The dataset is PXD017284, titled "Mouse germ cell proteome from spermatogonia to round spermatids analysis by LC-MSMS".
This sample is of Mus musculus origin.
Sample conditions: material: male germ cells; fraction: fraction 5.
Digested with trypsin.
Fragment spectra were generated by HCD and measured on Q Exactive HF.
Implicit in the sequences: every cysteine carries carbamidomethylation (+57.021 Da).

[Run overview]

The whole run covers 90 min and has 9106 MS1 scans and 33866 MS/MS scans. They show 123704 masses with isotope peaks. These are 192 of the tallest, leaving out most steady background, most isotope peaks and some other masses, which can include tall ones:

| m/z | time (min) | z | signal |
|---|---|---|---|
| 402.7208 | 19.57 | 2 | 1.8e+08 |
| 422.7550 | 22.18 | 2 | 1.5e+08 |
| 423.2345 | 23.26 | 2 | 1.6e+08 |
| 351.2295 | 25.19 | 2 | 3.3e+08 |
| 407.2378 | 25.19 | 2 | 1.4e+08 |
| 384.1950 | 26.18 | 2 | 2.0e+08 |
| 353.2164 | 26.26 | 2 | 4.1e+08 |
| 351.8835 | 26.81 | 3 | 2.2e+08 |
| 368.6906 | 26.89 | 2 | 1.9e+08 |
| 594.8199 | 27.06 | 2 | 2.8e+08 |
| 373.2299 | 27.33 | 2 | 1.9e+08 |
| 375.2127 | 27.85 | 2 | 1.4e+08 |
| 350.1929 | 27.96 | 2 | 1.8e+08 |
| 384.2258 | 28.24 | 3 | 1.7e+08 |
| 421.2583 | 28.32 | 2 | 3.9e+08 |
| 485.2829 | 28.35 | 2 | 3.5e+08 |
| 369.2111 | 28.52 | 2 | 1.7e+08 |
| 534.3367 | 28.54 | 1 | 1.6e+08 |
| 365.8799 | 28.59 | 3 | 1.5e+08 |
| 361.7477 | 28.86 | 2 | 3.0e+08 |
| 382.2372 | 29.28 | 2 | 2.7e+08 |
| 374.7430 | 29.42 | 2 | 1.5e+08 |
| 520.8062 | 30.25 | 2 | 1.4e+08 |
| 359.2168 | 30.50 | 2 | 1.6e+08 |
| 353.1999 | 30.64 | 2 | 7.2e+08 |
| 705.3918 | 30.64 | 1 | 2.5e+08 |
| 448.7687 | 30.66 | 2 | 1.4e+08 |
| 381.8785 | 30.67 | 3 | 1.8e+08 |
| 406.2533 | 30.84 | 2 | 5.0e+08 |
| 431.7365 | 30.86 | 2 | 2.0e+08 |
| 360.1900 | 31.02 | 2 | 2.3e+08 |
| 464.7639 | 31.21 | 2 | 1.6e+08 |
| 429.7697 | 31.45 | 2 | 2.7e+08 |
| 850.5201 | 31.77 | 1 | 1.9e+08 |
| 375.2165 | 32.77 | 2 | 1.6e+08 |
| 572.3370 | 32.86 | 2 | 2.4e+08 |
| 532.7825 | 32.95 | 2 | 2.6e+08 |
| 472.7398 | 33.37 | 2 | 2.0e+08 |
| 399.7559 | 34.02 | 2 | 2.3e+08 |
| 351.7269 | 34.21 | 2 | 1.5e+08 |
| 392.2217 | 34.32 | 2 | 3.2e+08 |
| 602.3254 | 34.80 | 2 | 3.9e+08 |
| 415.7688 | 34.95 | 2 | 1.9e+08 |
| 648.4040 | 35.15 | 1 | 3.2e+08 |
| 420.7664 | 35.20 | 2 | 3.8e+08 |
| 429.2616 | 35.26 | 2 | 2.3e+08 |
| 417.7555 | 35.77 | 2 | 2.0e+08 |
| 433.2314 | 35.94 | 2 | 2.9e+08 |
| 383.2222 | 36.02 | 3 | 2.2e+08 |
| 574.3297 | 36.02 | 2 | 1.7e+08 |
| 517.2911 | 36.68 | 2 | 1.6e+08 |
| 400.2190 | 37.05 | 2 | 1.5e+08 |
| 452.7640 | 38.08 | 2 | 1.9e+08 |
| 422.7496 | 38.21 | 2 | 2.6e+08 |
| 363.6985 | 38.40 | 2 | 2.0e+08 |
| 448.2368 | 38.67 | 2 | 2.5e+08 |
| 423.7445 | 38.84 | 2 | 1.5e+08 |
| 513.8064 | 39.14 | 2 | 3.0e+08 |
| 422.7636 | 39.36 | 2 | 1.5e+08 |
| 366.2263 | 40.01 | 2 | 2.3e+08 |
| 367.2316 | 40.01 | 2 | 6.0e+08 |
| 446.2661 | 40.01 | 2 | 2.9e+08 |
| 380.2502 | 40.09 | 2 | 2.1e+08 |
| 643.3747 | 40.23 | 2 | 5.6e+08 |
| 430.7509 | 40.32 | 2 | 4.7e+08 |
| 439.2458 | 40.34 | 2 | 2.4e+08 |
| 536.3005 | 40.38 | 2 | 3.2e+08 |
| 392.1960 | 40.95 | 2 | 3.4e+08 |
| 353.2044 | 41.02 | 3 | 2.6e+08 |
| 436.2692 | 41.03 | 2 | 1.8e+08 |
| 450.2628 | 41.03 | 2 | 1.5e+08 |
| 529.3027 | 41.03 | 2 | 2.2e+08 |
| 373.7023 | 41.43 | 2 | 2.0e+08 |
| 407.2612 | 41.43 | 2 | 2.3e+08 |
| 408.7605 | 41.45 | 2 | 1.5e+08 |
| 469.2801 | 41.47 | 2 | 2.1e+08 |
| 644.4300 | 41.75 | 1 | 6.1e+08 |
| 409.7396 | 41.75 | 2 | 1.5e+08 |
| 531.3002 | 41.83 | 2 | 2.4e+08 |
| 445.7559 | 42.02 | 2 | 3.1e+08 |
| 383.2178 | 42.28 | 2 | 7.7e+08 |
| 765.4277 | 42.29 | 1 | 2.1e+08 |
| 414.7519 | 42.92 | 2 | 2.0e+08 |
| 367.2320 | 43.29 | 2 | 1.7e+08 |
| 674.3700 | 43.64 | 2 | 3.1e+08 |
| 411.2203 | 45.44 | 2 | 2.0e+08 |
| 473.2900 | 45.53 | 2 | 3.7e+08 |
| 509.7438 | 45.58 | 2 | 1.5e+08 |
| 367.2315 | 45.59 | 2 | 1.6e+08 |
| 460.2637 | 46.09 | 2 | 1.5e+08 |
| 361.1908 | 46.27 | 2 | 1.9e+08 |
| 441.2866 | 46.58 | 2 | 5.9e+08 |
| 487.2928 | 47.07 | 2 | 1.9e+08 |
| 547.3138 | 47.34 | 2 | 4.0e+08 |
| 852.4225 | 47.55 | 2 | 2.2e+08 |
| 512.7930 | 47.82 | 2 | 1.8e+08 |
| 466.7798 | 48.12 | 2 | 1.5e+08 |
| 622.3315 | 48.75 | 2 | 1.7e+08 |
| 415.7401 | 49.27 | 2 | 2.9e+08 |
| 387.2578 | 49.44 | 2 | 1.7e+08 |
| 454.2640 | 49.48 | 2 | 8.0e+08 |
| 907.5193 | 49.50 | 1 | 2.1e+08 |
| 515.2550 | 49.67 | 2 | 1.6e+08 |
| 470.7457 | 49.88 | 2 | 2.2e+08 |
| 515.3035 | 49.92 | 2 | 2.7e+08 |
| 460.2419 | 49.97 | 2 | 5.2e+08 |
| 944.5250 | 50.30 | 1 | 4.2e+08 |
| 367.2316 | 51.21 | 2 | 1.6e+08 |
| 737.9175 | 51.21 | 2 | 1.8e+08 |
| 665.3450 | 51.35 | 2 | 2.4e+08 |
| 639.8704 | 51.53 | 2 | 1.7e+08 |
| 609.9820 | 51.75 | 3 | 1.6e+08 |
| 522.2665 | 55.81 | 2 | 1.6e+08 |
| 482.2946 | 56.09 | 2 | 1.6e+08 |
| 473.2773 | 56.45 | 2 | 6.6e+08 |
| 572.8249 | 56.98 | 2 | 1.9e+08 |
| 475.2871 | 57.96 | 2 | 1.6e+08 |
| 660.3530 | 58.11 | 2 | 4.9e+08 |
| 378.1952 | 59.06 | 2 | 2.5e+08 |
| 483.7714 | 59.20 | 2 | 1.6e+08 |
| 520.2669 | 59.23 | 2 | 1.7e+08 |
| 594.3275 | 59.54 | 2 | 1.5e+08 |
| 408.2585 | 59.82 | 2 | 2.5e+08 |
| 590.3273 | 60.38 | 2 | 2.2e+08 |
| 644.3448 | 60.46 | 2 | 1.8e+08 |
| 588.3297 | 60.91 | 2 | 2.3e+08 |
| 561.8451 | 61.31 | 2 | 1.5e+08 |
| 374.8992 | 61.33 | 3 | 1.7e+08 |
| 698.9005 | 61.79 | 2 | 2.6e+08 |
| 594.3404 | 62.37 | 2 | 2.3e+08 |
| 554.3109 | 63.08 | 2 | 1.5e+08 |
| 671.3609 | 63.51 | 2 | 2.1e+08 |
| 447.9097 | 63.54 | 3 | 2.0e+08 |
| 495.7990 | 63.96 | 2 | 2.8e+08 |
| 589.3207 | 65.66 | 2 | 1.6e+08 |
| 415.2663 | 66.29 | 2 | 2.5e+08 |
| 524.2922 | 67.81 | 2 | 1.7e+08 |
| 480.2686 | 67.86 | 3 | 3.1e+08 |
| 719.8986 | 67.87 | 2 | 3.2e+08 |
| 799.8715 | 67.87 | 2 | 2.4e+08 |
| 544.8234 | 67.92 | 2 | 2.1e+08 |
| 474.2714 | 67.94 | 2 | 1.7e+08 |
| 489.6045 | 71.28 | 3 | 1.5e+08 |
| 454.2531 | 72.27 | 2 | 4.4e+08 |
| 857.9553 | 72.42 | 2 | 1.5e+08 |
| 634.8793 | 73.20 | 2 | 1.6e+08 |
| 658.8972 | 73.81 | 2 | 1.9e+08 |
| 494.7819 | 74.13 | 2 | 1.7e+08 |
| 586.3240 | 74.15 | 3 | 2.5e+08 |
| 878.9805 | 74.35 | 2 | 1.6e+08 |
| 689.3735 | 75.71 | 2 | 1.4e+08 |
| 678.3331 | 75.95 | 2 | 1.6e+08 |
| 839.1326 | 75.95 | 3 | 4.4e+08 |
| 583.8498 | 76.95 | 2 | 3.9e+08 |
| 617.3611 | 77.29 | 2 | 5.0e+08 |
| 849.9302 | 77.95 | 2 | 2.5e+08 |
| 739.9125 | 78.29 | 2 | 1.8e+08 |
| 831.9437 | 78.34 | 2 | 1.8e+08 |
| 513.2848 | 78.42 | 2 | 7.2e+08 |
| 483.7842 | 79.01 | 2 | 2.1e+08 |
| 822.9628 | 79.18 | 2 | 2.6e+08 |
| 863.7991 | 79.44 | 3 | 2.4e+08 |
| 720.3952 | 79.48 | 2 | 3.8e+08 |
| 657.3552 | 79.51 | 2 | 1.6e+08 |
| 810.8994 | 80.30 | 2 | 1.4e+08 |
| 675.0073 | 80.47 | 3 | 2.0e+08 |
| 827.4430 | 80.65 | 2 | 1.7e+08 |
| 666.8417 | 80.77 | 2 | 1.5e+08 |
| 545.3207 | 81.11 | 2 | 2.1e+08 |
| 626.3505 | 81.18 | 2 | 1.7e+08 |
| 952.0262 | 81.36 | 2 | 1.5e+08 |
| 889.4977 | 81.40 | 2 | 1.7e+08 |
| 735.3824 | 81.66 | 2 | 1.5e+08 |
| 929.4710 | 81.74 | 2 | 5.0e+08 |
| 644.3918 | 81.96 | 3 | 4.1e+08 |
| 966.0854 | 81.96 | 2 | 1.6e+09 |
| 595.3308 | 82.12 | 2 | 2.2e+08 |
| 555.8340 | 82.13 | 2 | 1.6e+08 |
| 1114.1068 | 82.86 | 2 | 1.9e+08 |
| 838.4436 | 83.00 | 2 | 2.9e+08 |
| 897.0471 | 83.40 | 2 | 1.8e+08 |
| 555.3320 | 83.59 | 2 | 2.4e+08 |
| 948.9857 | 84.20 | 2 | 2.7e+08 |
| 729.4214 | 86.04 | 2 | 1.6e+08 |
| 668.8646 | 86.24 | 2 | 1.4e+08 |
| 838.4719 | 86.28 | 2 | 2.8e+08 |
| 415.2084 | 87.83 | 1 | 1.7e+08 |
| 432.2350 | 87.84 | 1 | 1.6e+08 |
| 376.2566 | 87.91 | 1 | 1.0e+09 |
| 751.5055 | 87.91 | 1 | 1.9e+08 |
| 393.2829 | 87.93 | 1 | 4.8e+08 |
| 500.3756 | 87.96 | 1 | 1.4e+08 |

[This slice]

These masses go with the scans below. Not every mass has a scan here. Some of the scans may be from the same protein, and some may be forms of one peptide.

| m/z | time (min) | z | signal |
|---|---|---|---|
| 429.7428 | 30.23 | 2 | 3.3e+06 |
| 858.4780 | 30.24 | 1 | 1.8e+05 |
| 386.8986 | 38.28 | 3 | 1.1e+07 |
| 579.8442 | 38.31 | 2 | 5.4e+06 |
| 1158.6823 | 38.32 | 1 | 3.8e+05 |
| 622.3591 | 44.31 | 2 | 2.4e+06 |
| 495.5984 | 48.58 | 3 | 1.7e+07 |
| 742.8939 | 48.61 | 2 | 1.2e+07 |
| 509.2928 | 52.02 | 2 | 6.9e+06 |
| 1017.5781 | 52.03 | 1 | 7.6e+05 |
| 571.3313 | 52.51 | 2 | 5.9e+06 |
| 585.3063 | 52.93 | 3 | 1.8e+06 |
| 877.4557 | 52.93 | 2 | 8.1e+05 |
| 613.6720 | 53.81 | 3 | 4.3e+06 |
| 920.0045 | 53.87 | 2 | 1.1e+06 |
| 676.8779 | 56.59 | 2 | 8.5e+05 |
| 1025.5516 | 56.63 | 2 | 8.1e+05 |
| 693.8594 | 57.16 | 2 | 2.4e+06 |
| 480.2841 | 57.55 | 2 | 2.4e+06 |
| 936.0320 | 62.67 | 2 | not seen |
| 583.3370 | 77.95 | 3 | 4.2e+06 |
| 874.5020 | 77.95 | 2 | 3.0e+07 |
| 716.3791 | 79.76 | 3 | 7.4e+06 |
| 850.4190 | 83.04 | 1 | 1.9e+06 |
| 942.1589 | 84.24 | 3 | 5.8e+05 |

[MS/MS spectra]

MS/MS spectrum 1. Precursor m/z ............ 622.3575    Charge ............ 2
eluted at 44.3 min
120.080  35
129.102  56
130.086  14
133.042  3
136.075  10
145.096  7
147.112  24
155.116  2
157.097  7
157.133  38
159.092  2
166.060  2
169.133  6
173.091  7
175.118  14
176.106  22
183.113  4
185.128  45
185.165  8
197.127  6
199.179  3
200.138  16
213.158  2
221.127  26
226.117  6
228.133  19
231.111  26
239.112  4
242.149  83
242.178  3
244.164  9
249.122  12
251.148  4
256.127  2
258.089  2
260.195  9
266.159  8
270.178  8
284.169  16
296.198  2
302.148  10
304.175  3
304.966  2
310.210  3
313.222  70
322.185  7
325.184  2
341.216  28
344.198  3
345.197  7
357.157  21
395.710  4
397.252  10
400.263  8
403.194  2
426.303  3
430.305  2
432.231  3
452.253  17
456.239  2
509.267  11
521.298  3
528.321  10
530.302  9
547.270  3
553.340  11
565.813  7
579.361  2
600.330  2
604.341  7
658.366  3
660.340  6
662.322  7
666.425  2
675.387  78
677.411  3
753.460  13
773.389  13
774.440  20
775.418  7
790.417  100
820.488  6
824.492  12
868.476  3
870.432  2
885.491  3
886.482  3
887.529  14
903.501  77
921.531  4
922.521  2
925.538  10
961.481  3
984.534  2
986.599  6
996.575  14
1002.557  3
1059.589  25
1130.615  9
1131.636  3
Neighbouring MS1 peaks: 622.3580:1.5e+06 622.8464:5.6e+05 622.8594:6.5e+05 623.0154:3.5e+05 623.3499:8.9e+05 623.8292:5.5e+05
Proposed peptide: LAGVIN(+0.98)FQRPK, confident, 99%
Protein: 26S proteasome non-ATPase regulatory subunit 12 (Psmd12, Q9D8W5)
Ions assigned: 790.417 is y6 | 242.149 is b3 | 675.387 is y5 | 903.501 is y7 | 313.222 is a4 | 129.102 is y1-18 | 185.128 is b2 | 157.133 is a2 | 120.080 is immonium F | 341.216 is b4 | 1059.589 is y9 | 147.112 is y1 | 228.133 is int(AGV) | 452.253 is y7^2 | 130.086 is y1-17 | 773.389 is y6-17 | 528.321 is y4 | 244.164 is y2 | 1130.615 is y10 | 530.302 is y9^2 | 270.178 is int(GVI) | 400.263 is y3 | 185.165 is int(VI-28) | 565.813 is y10^2 | 157.097 is int(GV) | 395.710 is y6^2 | 1002.557 is y8 | 886.482 is y7-17 | 658.366 is y5-17 | 432.231 is int(FQR) | 213.158 is int(VI)

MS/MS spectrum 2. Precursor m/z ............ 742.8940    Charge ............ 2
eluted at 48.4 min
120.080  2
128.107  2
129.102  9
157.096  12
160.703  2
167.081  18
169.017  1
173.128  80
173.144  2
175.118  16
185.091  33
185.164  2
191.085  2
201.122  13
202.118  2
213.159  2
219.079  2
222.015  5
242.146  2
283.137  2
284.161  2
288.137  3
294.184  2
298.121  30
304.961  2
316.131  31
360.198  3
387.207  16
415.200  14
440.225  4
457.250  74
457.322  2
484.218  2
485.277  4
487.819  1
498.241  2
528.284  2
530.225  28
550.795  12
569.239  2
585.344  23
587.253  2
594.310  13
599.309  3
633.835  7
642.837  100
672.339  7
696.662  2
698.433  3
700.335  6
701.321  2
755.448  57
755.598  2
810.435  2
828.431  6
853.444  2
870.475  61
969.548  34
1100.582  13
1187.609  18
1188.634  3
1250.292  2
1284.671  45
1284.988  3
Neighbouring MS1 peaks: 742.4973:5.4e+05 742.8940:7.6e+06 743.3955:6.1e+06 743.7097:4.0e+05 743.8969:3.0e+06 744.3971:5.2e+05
Proposed peptide: SIPSMVDGLKPGQR, confident, 99%
Protein: DNA topoisomerase 2-alpha (Top2a, Q01320)
Ions assigned: 642.837 is y12^2 | 173.128 is a2 | 457.250 is y4 | 870.475 is y8 | 755.448 is y7 | 1284.671 is y12 | 969.548 is y9 | 185.091 is int(PS) | 316.131 is int(PSM) | 298.121 is int(PSM-18) | 530.225 is int(PSMVD) | 585.344 is y5 | 167.081 is int(PS-18) | 1187.609 is y11 | 175.118 is y1 | 415.200 is int(PSMV) | 594.310 is y11^2 | 201.122 is b2 | 1100.582 is y10 | 157.096 is int(PS-28) | 550.795 is y10^2 | 633.835 is y12-18^2 | 440.225 is y4-17 | 485.277 is y9^2 | 360.198 is y3 | 698.433 is y6 | 219.079 is int(SM) | 498.241 is b5-18 | 283.137 is int(PGQ) | 853.444 is y8-17 | 191.085 is int(SM-28)

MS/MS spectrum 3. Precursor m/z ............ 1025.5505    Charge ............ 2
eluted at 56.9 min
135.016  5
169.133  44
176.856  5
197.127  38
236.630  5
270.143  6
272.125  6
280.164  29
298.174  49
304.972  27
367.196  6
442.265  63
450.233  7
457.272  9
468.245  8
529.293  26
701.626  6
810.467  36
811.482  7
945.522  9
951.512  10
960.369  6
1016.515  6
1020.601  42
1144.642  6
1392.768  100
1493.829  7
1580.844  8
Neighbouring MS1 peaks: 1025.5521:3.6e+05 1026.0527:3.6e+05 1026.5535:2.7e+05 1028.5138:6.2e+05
Proposed peptide: TAPVTSTPSSTPIPALSPPTK, fairly confident, 90%
Protein: Pogo transposable element with ZNF domain (Pogz, Q8BZH4)
Ions assigned: 1392.768 is y14 | 442.265 is y4 | 298.174 is int(PVT) | 169.133 is int(PV-28) | 1020.601 is y10 | 197.127 is int(PV) | 810.467 is y8 | 280.164 is int(PVT-18) | 529.293 is y5 | 1580.844 is y16 | 270.143 is b3

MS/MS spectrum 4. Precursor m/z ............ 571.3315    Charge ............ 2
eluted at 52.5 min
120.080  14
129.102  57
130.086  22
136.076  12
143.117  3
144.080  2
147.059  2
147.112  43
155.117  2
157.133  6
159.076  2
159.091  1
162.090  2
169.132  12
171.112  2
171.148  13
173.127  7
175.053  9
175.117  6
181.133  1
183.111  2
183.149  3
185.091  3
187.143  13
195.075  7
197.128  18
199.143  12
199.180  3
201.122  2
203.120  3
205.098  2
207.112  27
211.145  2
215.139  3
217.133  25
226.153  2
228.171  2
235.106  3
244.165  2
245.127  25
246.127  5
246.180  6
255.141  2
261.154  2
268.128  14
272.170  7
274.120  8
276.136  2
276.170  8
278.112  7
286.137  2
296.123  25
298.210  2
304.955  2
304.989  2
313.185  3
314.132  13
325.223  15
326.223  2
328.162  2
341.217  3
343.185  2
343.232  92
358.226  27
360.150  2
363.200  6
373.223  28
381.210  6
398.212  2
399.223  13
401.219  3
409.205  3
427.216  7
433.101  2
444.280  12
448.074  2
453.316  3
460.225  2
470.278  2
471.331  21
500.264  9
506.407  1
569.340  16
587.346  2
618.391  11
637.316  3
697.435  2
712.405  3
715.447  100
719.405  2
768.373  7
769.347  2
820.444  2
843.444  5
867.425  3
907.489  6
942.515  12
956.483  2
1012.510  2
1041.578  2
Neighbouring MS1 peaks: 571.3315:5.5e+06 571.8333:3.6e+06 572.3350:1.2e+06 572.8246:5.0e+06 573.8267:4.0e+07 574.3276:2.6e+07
Proposed peptide: (-17.03)-QTTLPFKPVK, confident, 99%
Protein: DNA topoisomerase 2-alpha (Top2a, Q01320)
Ions assigned: 715.447 is y6 | 343.232 is y3 | 129.102 is y1-18 | 147.112 is y1 | 373.223 is int(PFK) | 358.226 is y6^2 | 217.133 is int(PF-28) | 296.123 is b3-18 | 245.127 is int(PF) | 130.086 is y1-17 | 471.331 is y4 | 197.128 is int(PV) | 569.340 is int(PFKPV) | 325.223 is y3-18 | 120.080 is immonium F | 314.132 is b3 | 187.143 is int(TL-28) | 399.223 is a4 | 169.132 is int(PV-28) | 618.391 is y5 | 276.170 is int(FK) | 195.075 is b2-18 | 427.216 is b4 | 246.180 is y2 | 409.205 is b4-18 | 453.316 is y4-18 | 183.149 is int(LP-28) | 185.091 is a2 | 215.139 is int(TL) | 228.171 is y2-18 | 211.145 is int(LP) | 226.153 is int(KP) | 286.137 is a3

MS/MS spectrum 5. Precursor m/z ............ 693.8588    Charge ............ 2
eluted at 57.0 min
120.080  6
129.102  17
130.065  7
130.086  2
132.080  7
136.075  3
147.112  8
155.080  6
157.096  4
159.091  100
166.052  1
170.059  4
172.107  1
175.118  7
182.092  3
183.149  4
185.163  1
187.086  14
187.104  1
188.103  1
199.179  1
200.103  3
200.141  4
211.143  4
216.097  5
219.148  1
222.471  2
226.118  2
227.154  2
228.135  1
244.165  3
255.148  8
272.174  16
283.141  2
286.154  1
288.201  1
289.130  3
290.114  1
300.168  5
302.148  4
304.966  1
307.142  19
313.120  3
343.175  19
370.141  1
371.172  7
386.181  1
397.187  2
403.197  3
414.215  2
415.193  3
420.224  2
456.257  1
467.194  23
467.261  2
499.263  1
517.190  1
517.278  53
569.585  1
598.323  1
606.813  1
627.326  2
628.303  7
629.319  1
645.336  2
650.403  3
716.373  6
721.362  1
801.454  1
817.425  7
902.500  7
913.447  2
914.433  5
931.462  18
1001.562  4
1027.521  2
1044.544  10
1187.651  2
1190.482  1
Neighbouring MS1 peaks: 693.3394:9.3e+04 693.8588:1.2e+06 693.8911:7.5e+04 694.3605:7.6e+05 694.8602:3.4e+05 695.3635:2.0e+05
Proposed peptide: GVWLNTAQPLCK, confident, 99%
Protein: Methyl-CpG binding domain protein 3 (Mbd3, D3YTR4)
Ions assigned: 159.091 is immonium W | 517.278 is y4 | 343.175 is b3 | 307.142 is y2 | 931.462 is y8 | 129.102 is a2 | 272.174 is int(WL-28) | 1044.544 is y9 | 147.112 is y1 | 817.425 is y7 | 628.303 is y5-17 | 371.172 is int(PLC) | 716.373 is y6 | 300.168 is int(WL) | 914.433 is y8-17 | 216.097 is int(NT) | 157.096 is b2 | 183.149 is int(PL-28) | 211.143 is int(PL) | 200.103 is int(AQ) | 415.193 is int(NTAQ) | 289.130 is y2-18 | 403.197 is y3-17 | 420.224 is y3 | 130.086 is y1-17 | 913.447 is y8-18 | 1027.521 is y9-17 | 226.118 is int(QP) | 645.336 is y5 | 456.257 is b4 | 228.135 is int(LN) | 286.154 is int(VW) | 290.114 is y2-17 | 172.107 is int(AQ-28) | 606.813 is y10-18^2 | 188.103 is int(NT-28)

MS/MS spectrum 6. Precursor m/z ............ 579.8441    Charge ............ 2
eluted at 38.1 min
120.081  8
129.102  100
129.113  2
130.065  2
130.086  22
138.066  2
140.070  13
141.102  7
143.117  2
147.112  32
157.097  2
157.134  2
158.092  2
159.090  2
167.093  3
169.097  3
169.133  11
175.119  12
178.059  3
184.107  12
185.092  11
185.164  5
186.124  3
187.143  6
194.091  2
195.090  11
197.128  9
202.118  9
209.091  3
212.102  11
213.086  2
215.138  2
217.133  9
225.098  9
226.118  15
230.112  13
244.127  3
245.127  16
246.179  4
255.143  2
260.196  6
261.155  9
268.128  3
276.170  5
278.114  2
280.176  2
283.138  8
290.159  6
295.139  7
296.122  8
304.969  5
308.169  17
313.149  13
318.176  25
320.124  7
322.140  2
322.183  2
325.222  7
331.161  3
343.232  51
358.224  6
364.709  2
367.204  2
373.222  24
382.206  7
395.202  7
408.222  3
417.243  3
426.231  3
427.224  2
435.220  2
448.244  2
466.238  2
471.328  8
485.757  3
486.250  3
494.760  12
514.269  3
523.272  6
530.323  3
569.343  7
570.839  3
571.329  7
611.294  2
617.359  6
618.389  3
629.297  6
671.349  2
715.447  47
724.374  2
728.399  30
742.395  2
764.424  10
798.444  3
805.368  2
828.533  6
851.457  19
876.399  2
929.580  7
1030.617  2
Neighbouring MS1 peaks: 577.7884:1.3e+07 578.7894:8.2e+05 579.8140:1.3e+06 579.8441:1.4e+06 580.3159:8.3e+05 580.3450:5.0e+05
Relative to scan 4, the neutral mass is about 17.03 Da heavier. Recurring here: scan 4's y1, y2, y3, y4, y5, y6 and y6^2. Shifted by that mass: scan 4's b3 to 331.161.
Proposed peptide: QTTLPFKPVK, confident, 99%
Protein: DNA topoisomerase 2-alpha (Top2a, Q01320)
Ions assigned: 129.102 is y1-18 | 343.232 is y3 | 715.447 is y6 | 147.112 is y1 | 373.222 is int(PFK) | 130.086 is y1-17 | 230.112 is b2 | 313.149 is b3-18 | 212.102 is b2-18 | 202.118 is a2 | 120.081 is immonium F | 471.328 is y4 | 929.580 is y8 | 325.222 is y3-18 | 571.329 is precursor-17^2 | 569.343 is int(PFKPV) | 828.533 is y7 | 358.224 is y6^2 | 246.179 is y2 | 426.231 is b4-18 | 331.161 is b3 | 798.444 is b7-18 | 570.839 is precursor-18^2 | 618.389 is y5 | 427.224 is b4-17 | 1030.617 is y9 | 213.086 is b2-17 | 671.349 is b6-17

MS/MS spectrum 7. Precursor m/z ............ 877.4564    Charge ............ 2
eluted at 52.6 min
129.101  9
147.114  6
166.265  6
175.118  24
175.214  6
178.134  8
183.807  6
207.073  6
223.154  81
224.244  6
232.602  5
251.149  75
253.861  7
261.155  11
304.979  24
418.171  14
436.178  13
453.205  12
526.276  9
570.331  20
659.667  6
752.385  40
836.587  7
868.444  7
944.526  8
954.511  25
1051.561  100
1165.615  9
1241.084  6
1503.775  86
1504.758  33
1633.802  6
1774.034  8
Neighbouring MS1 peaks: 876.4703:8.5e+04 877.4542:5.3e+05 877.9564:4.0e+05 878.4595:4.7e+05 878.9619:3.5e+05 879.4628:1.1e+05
Proposed peptide: HLPGPSNPPWTPVGAAR, fairly confident, 90%
Protein: Methyl-CpG binding domain protein 3 (Mbd3, D3YTR4)
Ions assigned: 1051.561 is y10 | 1503.775 is y15 | 223.154 is a2 | 251.149 is b2 | 752.385 is y15^2 | 954.511 is y9 | 175.118 is y1 | 570.331 is y6 | 453.205 is int(PGPSN) | 1165.615 is y11 | 868.444 is precursor-18^2

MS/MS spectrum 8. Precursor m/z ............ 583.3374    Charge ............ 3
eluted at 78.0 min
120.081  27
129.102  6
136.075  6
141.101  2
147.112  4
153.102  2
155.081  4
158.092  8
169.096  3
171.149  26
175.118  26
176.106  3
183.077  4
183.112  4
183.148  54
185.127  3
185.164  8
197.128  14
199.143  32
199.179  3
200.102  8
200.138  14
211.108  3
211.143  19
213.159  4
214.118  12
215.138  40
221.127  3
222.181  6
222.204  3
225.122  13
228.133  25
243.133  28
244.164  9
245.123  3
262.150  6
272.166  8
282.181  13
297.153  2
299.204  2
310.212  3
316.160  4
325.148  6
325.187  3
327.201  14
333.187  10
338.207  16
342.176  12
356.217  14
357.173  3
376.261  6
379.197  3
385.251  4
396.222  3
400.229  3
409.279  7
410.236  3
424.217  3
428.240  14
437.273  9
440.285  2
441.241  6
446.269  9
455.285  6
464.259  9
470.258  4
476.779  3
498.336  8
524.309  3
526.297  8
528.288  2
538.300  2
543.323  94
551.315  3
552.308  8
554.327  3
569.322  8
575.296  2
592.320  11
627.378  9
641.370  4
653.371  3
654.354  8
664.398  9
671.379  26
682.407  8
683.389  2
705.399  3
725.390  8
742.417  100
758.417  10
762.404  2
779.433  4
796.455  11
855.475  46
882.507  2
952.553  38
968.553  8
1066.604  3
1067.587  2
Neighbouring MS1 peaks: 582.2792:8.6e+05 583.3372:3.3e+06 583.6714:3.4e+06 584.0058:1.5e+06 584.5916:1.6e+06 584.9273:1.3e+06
Proposed peptide: ELLVNLNPIAQPLASR, confident, 99%
Protein: H/ACA ribonucleoprotein complex subunit 2 (Nhp2, Q9CRB2)
Ions assigned: 742.417 is y7 | 543.323 is y5 | 183.148 is int(PI-28) | 215.138 is a2 | 952.553 is y9 | 243.133 is b2 | 175.118 is y1 | 671.379 is y6 | 228.133 is int(NL) | 211.143 is int(PI) | 338.207 is b3-18 | 200.138 is int(NL-28) | 327.201 is int(LVN) | 356.217 is b3 | 225.122 is b2-18 | 282.181 is int(PIA) | 342.176 is int(NLN) | 214.118 is int(VN) | 796.455 is b7 | 333.187 is y3 | 437.273 is b4-18 | 446.269 is y4 | 664.398 is b6-18 | 682.407 is b6 | 158.092 is y1-17 | 526.297 is y5-17 | 200.102 is int(AQ) | 569.322 is b5 | 654.354 is y6-17 | 725.390 is y7-17 | 185.164 is int(LV-28) | 272.166 is y5^2 | 455.285 is b4 | 441.241 is int(VNLN) | 262.150 is y2 | 316.160 is y3-17 | 213.159 is int(LV) | 779.433 is b7-17 | 410.236 is int(PIAQ) | 396.222 is int(NPIA) | 1066.604 is y10 | 325.187 is int(LNP) | 245.123 is y2-17 | 476.779 is y9^2 | 551.315 is b5-18 | 653.371 is y6-18 | 185.127 is int(IA) | 297.153 is int(AQP) | 440.285 is int(LLVN)

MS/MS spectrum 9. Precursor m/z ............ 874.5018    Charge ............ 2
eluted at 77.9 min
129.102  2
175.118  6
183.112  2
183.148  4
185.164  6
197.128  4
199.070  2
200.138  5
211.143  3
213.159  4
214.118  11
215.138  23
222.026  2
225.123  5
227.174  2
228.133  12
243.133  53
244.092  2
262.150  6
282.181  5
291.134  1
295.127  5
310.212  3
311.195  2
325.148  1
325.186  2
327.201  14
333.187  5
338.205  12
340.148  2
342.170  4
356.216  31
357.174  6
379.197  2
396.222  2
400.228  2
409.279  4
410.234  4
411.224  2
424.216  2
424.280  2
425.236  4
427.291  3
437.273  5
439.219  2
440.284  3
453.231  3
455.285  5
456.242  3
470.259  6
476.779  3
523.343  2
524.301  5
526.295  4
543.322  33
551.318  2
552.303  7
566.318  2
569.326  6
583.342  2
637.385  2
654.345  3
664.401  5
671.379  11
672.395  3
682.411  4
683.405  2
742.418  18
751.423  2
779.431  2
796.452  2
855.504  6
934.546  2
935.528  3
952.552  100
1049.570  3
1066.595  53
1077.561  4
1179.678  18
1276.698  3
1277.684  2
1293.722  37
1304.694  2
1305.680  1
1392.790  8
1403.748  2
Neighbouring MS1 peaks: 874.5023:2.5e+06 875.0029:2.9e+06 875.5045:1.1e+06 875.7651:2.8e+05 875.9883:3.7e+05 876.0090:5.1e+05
Same neutral mass as scan 8, at another charge and at about the same time. The peaks in common include scan 8's y2, y3, y5, y6, y7, y9, y9^2 and y10.
Proposed peptide: ELLVNLNPIAQPLASR, confident, 99%
Protein: H/ACA ribonucleoprotein complex subunit 2 (Nhp2, Q9CRB2)
Ions assigned: 952.552 is y9 | 1066.595 is y10 | 243.133 is b2 | 1293.722 is y12 | 543.322 is y5 | 356.216 is b3 | 215.138 is a2 | 1179.678 is y11 | 742.418 is y7 | 327.201 is int(LVN) | 338.205 is b3-18 | 228.133 is int(NL) | 214.118 is int(VN) | 671.379 is y6 | 1392.790 is y13 | 552.303 is b5-17 | 855.504 is y8 | 569.326 is b5 | 262.150 is y2 | 185.164 is int(LV-28) | 175.118 is y1 | 282.181 is int(PIA) | 437.273 is b4-18 | 664.401 is b6-18 | 225.123 is b2-18 | 455.285 is b4 | 200.138 is int(NL-28) | 333.187 is y3 | 682.411 is b6 | 213.159 is int(LV) | 526.295 is y5-17 | 183.148 is int(PI-28) | 1276.698 is y12-17 | 1049.570 is y10-17 | 427.291 is a4 | 476.779 is y9^2 | 935.528 is y9-17 | 211.143 is int(PI) | 440.284 is int(LLVN) | 227.174 is int(LL) | 779.431 is b7-17 | 325.186 is int(LNP) | 396.222 is int(NPIA) | 934.546 is y9-18 | 551.318 is b5-18 | 796.452 is b7

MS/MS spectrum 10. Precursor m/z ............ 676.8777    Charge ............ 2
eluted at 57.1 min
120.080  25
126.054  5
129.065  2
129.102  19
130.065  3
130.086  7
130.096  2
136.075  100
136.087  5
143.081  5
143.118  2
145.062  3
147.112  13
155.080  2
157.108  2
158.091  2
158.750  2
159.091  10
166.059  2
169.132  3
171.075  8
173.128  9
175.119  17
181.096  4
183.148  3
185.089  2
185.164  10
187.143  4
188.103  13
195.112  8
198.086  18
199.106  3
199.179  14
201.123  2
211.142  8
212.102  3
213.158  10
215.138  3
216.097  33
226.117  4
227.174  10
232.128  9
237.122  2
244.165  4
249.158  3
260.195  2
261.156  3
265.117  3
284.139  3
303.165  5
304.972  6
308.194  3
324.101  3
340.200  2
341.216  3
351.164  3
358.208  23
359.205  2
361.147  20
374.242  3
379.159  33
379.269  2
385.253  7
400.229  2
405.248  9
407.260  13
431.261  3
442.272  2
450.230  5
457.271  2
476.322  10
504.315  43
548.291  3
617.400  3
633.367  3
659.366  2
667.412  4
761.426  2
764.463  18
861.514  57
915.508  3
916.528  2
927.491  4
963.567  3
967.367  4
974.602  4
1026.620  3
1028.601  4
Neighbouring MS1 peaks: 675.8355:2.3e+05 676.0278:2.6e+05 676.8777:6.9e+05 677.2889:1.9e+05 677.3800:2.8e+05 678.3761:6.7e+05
Proposed peptide: NTYLPPPLVPNK, confident, 99%
Protein: Pogo transposable element with ZNF domain (Pogz, Q8BZH4)
Ions assigned: 136.075 is immonium Y | 861.514 is y8 | 504.315 is int(PPPLV) | 379.159 is b3 | 216.097 is b2 | 358.208 is y3 | 361.147 is b3-18 | 129.102 is y1-18 | 198.086 is b2-18 | 764.463 is y7 | 188.103 is a2 | 407.260 is int(PPLV) | 147.112 is y1 | 185.164 is int(LV-28) | 213.158 is int(LV) | 405.248 is int(LPPP) | 211.142 is int(LP) | 195.112 is int(PP) | 130.086 is y1-17 | 667.412 is y6 | 974.602 is y9 | 183.148 is int(LP-28) | 261.156 is y2 | 431.261 is y8^2 | 212.102 is int(PN) | 308.194 is int(LPP) | 351.164 is a3 | 265.117 is int(TY) | 237.122 is int(TY-28) | 457.271 is y4

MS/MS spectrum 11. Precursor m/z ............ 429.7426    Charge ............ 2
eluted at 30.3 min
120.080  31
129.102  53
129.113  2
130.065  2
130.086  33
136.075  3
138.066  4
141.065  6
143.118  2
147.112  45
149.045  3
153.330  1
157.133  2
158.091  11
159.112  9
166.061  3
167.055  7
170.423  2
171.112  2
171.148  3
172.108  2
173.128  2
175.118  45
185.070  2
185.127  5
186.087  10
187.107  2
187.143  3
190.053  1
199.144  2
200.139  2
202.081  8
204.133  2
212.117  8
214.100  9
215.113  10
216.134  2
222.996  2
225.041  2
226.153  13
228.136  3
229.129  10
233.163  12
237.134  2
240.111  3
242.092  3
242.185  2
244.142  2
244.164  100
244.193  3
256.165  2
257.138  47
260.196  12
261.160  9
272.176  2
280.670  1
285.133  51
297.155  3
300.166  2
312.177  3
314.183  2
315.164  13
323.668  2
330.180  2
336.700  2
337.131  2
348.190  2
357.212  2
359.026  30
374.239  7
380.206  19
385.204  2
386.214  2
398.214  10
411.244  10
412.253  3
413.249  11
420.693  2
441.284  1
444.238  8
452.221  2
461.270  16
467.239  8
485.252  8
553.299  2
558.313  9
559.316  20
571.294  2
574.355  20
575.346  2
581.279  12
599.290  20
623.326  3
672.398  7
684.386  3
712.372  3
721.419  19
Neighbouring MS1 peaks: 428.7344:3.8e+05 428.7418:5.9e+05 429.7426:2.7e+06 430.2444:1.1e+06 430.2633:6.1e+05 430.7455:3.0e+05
Proposed peptide: HFLSNLK, confident, 99%
Protein: Centromere protein U (Cenpu, Q8C4M7)
Ions assigned: 129.102 is y1-18 | 285.133 is b2 | 257.138 is a2 | 147.112 is y1 | 130.086 is y1-17 | 120.080 is immonium F | 599.290 is b5 | 574.355 is y5 | 721.419 is y6 | 380.206 is b3-18 | 461.270 is y4 | 315.164 is int(LSN) | 233.163 is int(FL-28) | 260.196 is y2 | 581.279 is b5-18 | 398.214 is b3 | 261.160 is int(FL) | 485.252 is b4 | 467.239 is b4-18 | 444.238 is y4-17 | 202.081 is int(SN) | 374.239 is y3 | 297.155 is int(LSN-18) | 712.372 is b6 | 330.180 is int(FLS-18) | 357.212 is y3-17 | 571.294 is a5 | 348.190 is int(FLS) | 242.185 is y2-18

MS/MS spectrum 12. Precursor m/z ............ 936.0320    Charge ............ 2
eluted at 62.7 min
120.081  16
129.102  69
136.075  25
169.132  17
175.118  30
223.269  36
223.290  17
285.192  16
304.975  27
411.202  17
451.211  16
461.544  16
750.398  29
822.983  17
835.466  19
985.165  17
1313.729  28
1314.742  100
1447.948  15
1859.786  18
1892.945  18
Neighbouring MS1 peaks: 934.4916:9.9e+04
Proposed peptide: not identified

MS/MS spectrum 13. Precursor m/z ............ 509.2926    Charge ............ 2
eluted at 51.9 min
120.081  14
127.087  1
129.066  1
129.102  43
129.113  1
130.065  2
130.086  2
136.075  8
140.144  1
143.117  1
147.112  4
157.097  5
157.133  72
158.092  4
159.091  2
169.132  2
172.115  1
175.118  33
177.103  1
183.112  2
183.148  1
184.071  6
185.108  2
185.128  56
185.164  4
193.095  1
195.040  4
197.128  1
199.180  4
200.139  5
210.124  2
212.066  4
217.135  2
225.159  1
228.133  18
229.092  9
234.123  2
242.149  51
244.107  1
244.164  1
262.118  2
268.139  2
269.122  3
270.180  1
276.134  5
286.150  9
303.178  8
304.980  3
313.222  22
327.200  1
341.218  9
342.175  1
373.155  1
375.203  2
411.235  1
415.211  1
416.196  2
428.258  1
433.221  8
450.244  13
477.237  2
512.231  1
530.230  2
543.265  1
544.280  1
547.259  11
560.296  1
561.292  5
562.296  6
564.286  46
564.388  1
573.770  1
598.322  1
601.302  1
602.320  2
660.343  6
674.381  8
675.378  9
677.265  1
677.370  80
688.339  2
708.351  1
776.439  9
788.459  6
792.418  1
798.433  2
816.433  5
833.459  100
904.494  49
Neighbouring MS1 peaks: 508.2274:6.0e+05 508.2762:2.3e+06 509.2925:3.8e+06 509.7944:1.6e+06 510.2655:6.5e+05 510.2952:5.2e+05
Against scan 1, the neutral mass is about 226.13 Da lighter. Recurring here: that scan's b2, b3 and b4. Moved by the same mass: scan 1's y6 to 564.286 (y4 here), y7 to 677.370 (y5 here), y8 to 776.439 (y6 here), y9 to 833.459 (y7 here), y10 to 904.494 (y8 here).
Proposed peptide: LAGVINFQR, confident, 99%
Protein: 26S proteasome non-ATPase regulatory subunit 12 (Psmd12, Q9D8W5)
Ions assigned: 833.459 is y7 | 677.370 is y5 | 157.133 is a2 | 185.128 is b2 | 242.149 is b3 | 904.494 is y8 | 564.286 is y4 | 129.102 is int(GV-28) | 175.118 is y1 | 313.222 is a4 | 228.133 is int(IN) | 120.081 is immonium F | 450.244 is y3 | 547.259 is y4-17 | 286.150 is y2-17 | 776.439 is y6 | 341.218 is b4 | 303.178 is y2 | 433.221 is y3-17 | 660.343 is y5-17 | 816.433 is y7-17 | 276.134 is int(FQ) | 157.097 is int(GV) | 200.139 is int(IN-28) | 158.092 is y1-17 | 375.203 is int(INF) | 262.118 is int(NF) | 234.123 is int(NF-28) | 270.180 is int(GVI) | 129.066 is int(AG) | 129.113 is immonium R | 327.200 is int(VIN)

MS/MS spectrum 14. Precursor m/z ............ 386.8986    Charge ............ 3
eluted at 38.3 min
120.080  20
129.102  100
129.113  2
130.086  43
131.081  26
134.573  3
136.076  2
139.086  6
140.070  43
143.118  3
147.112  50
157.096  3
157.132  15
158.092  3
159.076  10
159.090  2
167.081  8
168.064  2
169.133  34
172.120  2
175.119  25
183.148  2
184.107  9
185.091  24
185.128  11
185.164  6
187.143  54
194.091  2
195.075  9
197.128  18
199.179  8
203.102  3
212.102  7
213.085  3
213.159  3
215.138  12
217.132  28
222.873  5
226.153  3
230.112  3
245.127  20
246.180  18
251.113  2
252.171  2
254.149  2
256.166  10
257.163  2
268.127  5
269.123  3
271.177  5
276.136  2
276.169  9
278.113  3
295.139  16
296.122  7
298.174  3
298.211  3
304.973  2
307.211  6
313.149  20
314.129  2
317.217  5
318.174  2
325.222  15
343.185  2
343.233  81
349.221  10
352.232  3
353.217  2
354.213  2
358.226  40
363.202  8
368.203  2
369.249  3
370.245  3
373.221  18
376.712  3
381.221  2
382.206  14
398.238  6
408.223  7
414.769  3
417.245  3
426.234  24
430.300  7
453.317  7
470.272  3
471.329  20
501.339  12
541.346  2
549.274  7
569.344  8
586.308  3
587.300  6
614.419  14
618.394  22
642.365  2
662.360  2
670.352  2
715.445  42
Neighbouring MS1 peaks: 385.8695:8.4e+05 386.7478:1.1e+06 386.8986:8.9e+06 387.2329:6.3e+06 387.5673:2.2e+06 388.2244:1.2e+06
Same neutral mass as scan 6, in a different charge state and at about the same time. Recurring here: that scan's b2, y1, y2, y3, y4, y5, y6 and y6^2.
Proposed peptide: QTTLPFKPVK, confident, 99%
Protein: DNA topoisomerase 2-alpha (Top2a, Q01320)
Ions assigned: 129.102 is y1-18 | 343.233 is y3 | 147.112 is y1 | 130.086 is y1-17 | 715.445 is y6 | 358.226 is y6^2 | 426.234 is b4-18 | 618.394 is y5 | 120.080 is immonium F | 313.149 is b3-18 | 471.329 is y4 | 246.180 is y2 | 373.221 is int(PFK) | 325.222 is y3-18 | 569.344 is int(PFKPV) | 453.317 is y4-18 | 212.102 is b2-18 | 470.272 is int(PFKP) | 414.769 is y7^2 | 213.085 is b2-17 | 230.112 is b2 | 381.221 is precursor-17^3 | 670.352 is b6-18 | 172.120 is y3^2 | 314.129 is b3-17

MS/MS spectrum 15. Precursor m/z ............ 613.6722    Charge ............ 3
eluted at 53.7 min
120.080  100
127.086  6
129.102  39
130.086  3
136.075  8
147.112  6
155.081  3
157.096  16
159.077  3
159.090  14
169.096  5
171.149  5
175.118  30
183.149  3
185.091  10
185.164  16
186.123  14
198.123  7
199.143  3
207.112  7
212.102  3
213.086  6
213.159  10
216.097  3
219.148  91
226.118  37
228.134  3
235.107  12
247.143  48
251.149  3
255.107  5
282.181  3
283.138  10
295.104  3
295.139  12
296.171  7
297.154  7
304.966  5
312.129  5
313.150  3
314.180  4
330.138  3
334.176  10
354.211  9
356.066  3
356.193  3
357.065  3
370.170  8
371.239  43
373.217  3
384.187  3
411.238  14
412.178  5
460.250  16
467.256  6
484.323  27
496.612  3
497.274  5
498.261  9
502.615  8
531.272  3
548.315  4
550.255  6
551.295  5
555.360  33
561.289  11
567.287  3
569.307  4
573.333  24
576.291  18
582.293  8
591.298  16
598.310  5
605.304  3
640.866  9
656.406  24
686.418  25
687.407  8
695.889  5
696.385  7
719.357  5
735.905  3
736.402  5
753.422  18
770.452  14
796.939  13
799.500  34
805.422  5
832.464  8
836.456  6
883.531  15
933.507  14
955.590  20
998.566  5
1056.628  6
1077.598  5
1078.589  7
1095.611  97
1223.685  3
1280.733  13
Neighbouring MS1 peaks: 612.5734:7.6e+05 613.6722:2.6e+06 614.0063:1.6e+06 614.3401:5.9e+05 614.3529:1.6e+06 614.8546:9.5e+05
Proposed peptide: VFSPQGKPDLNTALPVR, confident, 99%
Protein: Methyl-CpG binding domain protein 3 (Mbd3, D3YTR4)
Ions assigned: 120.080 is immonium F | 1095.611 is y10 | 219.148 is a2 | 247.143 is b2 | 371.239 is y3 | 226.118 is int(PQ) | 555.360 is y5 | 175.118 is y1 | 484.323 is y4 | 656.406 is y6 | 753.422 is y14^2 | 157.096 is int(SP-28) | 883.531 is y8 | 770.452 is y7 | 186.123 is y3^2 | 796.939 is y15^2 | 1280.733 is y12 | 295.139 is int(SPQ-18) | 235.107 is int(FS) | 185.091 is int(SP) | 283.138 is int(PQG) | 334.176 is b3 | 354.211 is y3-17 | 640.866 is y12^2 | 370.170 is int(SPQG) | 502.615 is y14^3 | 1078.589 is y10-17 | 207.112 is int(FS-28) | 696.385 is y13-17^2 | 198.123 is int(PQ-28) | 213.086 is int(PD) | 998.566 is y9 | 695.889 is y13-18^2 | 1077.598 is y10-18 | 314.180 is int(QGK) | 548.315 is y10^2 | 216.097 is int(NT) | 282.181 is int(ALP) | 228.134 is int(LN) | 313.150 is int(SPQ)
Probably co-isolated: NGTGVLILSPTR (2+), giving 330.138 is b4 | 373.217 is y3 | 460.250 is y4 | 573.333 is y5 | 686.418 is y6 | 799.500 is y7 | 955.590 is y9

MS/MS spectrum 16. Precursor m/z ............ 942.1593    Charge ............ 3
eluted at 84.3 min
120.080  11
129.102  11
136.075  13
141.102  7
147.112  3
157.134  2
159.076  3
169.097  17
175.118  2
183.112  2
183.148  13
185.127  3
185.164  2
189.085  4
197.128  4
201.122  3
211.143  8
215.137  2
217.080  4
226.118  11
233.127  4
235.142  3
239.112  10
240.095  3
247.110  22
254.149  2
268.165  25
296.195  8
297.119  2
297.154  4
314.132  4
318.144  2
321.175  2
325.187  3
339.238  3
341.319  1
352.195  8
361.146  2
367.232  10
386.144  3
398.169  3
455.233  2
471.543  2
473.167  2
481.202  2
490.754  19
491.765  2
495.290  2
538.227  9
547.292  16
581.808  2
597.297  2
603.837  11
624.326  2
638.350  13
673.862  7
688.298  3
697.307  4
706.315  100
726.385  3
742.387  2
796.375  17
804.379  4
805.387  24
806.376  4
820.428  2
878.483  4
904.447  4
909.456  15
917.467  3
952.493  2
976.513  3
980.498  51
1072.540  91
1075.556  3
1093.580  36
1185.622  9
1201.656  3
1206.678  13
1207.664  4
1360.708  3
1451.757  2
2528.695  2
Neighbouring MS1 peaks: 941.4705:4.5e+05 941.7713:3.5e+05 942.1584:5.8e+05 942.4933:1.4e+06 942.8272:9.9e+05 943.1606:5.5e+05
Proposed peptide: THLSEEVLALLSASSTLPAVVPAGCSSK, confident, 99%
Protein: Pogo transposable element with ZNF domain (Pogz, Q8BZH4)
Ions assigned: 706.315 is y7 | 1072.540 is y11 | 980.498 is b9 | 1093.580 is b10 | 268.165 is int(PAV) | 805.387 is y8 | 490.754 is b9^2 | 169.097 is int(PA) | 796.375 is b7 | 547.292 is b10^2 | 909.456 is b8 | 638.350 is b12-18^2 | 183.148 is int(LP-28) | 1206.678 is b11 | 226.118 is int(PAG) | 129.102 is y1-18 | 603.837 is b11^2 | 239.112 is b2 | 367.232 is int(PAVV) | 1185.622 is y12 | 538.227 is y5 | 296.195 is int(VVP) | 211.143 is int(LP) | 352.195 is b3 | 141.102 is int(PA-28) | 673.862 is b13-18^2 | 697.307 is b6 | 904.447 is y9 | 217.080 is int(SE) | 189.085 is int(ST) | 197.128 is int(VP) | 159.076 is int(SA) | 201.122 is int(LS) | 147.112 is y1 | 325.187 is int(VPAG) | 386.144 is int(PAGC) | 688.298 is y7-18 | 185.127 is int(LA) | 726.385 is b14^2 | 481.202 is y4 | 321.175 is y3 | 1451.757 is b14 | 157.134 is int(LA-28) | 455.233 is b8^2 | 820.428 is b16^2 | 183.112 is int(LS-18) | 215.137 is int(TL)

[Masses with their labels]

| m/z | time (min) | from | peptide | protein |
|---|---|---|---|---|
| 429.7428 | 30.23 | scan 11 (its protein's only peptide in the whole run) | HFLSNLK | Cenpu (rests on one peptide) |
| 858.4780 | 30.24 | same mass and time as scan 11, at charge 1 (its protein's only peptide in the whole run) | HFLSNLK | Cenpu (rests on one peptide) |
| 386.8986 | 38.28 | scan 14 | QTTLPFKPVK | Top2a |
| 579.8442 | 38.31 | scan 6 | QTTLPFKPVK | Top2a |
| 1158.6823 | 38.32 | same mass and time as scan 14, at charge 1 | QTTLPFKPVK | Top2a |
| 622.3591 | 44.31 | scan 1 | LAGVIN(+0.98)FQRPK | Psmd12 |
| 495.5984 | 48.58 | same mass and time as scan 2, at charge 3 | SIPSMVDGLKPGQR | Top2a |
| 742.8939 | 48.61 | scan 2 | SIPSMVDGLKPGQR | Top2a |
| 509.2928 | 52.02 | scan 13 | LAGVINFQR | Psmd12 |
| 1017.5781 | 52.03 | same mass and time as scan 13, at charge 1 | LAGVINFQR | Psmd12 |
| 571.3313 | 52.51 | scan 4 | (-17.03)-QTTLPFKPVK | Top2a |
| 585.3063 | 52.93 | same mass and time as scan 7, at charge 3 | HLPGPSNPPWTPVGAAR | Mbd3 |
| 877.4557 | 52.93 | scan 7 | HLPGPSNPPWTPVGAAR | Mbd3 |
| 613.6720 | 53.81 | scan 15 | VFSPQGKPDLNTALPVR | Mbd3 |
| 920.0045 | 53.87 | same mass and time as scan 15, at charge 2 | VFSPQGKPDLNTALPVR | Mbd3 |
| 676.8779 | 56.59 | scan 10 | NTYLPPPLVPNK | Pogz |
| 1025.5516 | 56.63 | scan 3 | TAPVTSTPSSTPIPALSPPTK | Pogz |
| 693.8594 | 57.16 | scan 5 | GVWLNTAQPLCK | Mbd3 |
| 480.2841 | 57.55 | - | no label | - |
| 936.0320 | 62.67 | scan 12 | no label | - |
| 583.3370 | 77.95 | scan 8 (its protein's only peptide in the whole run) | ELLVNLNPIAQPLASR | Nhp2 (rests on one peptide) |
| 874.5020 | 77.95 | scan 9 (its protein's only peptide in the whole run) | ELLVNLNPIAQPLASR | Nhp2 (rests on one peptide) |
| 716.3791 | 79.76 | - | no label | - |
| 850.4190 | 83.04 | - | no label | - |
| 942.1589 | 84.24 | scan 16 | THLSEEVLALLSASSTLPAVVPAGCSSK | Pogz |

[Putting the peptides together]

- Scans 1 and 13: 2 peptides of 26S proteasome non-ATPase regulatory subunit 12 (Psmd12, Q9D8W5). These scans cover residues 409-419 of its 456 residues.
- Scans 2, 4, 6 and 14: 2 peptides of DNA topoisomerase 2-alpha (Top2a, Q01320). These scans cover residues 713-726 and 1273-1282 of its 1528 residues.
- Scans 3, 10 and 16: 3 peptides of Pogo transposable element with ZNF domain (Pogz, Q8BZH4). These scans cover residues 426-446, 868-879 and 1229-1256 of its 1409 residues.
- Scans 5, 7 and 15: 3 peptides of Methyl-CpG binding domain protein 3 (Mbd3, D3YTR4). These scans cover residues 63-79, 82-98 and 201-212 of its 281 residues.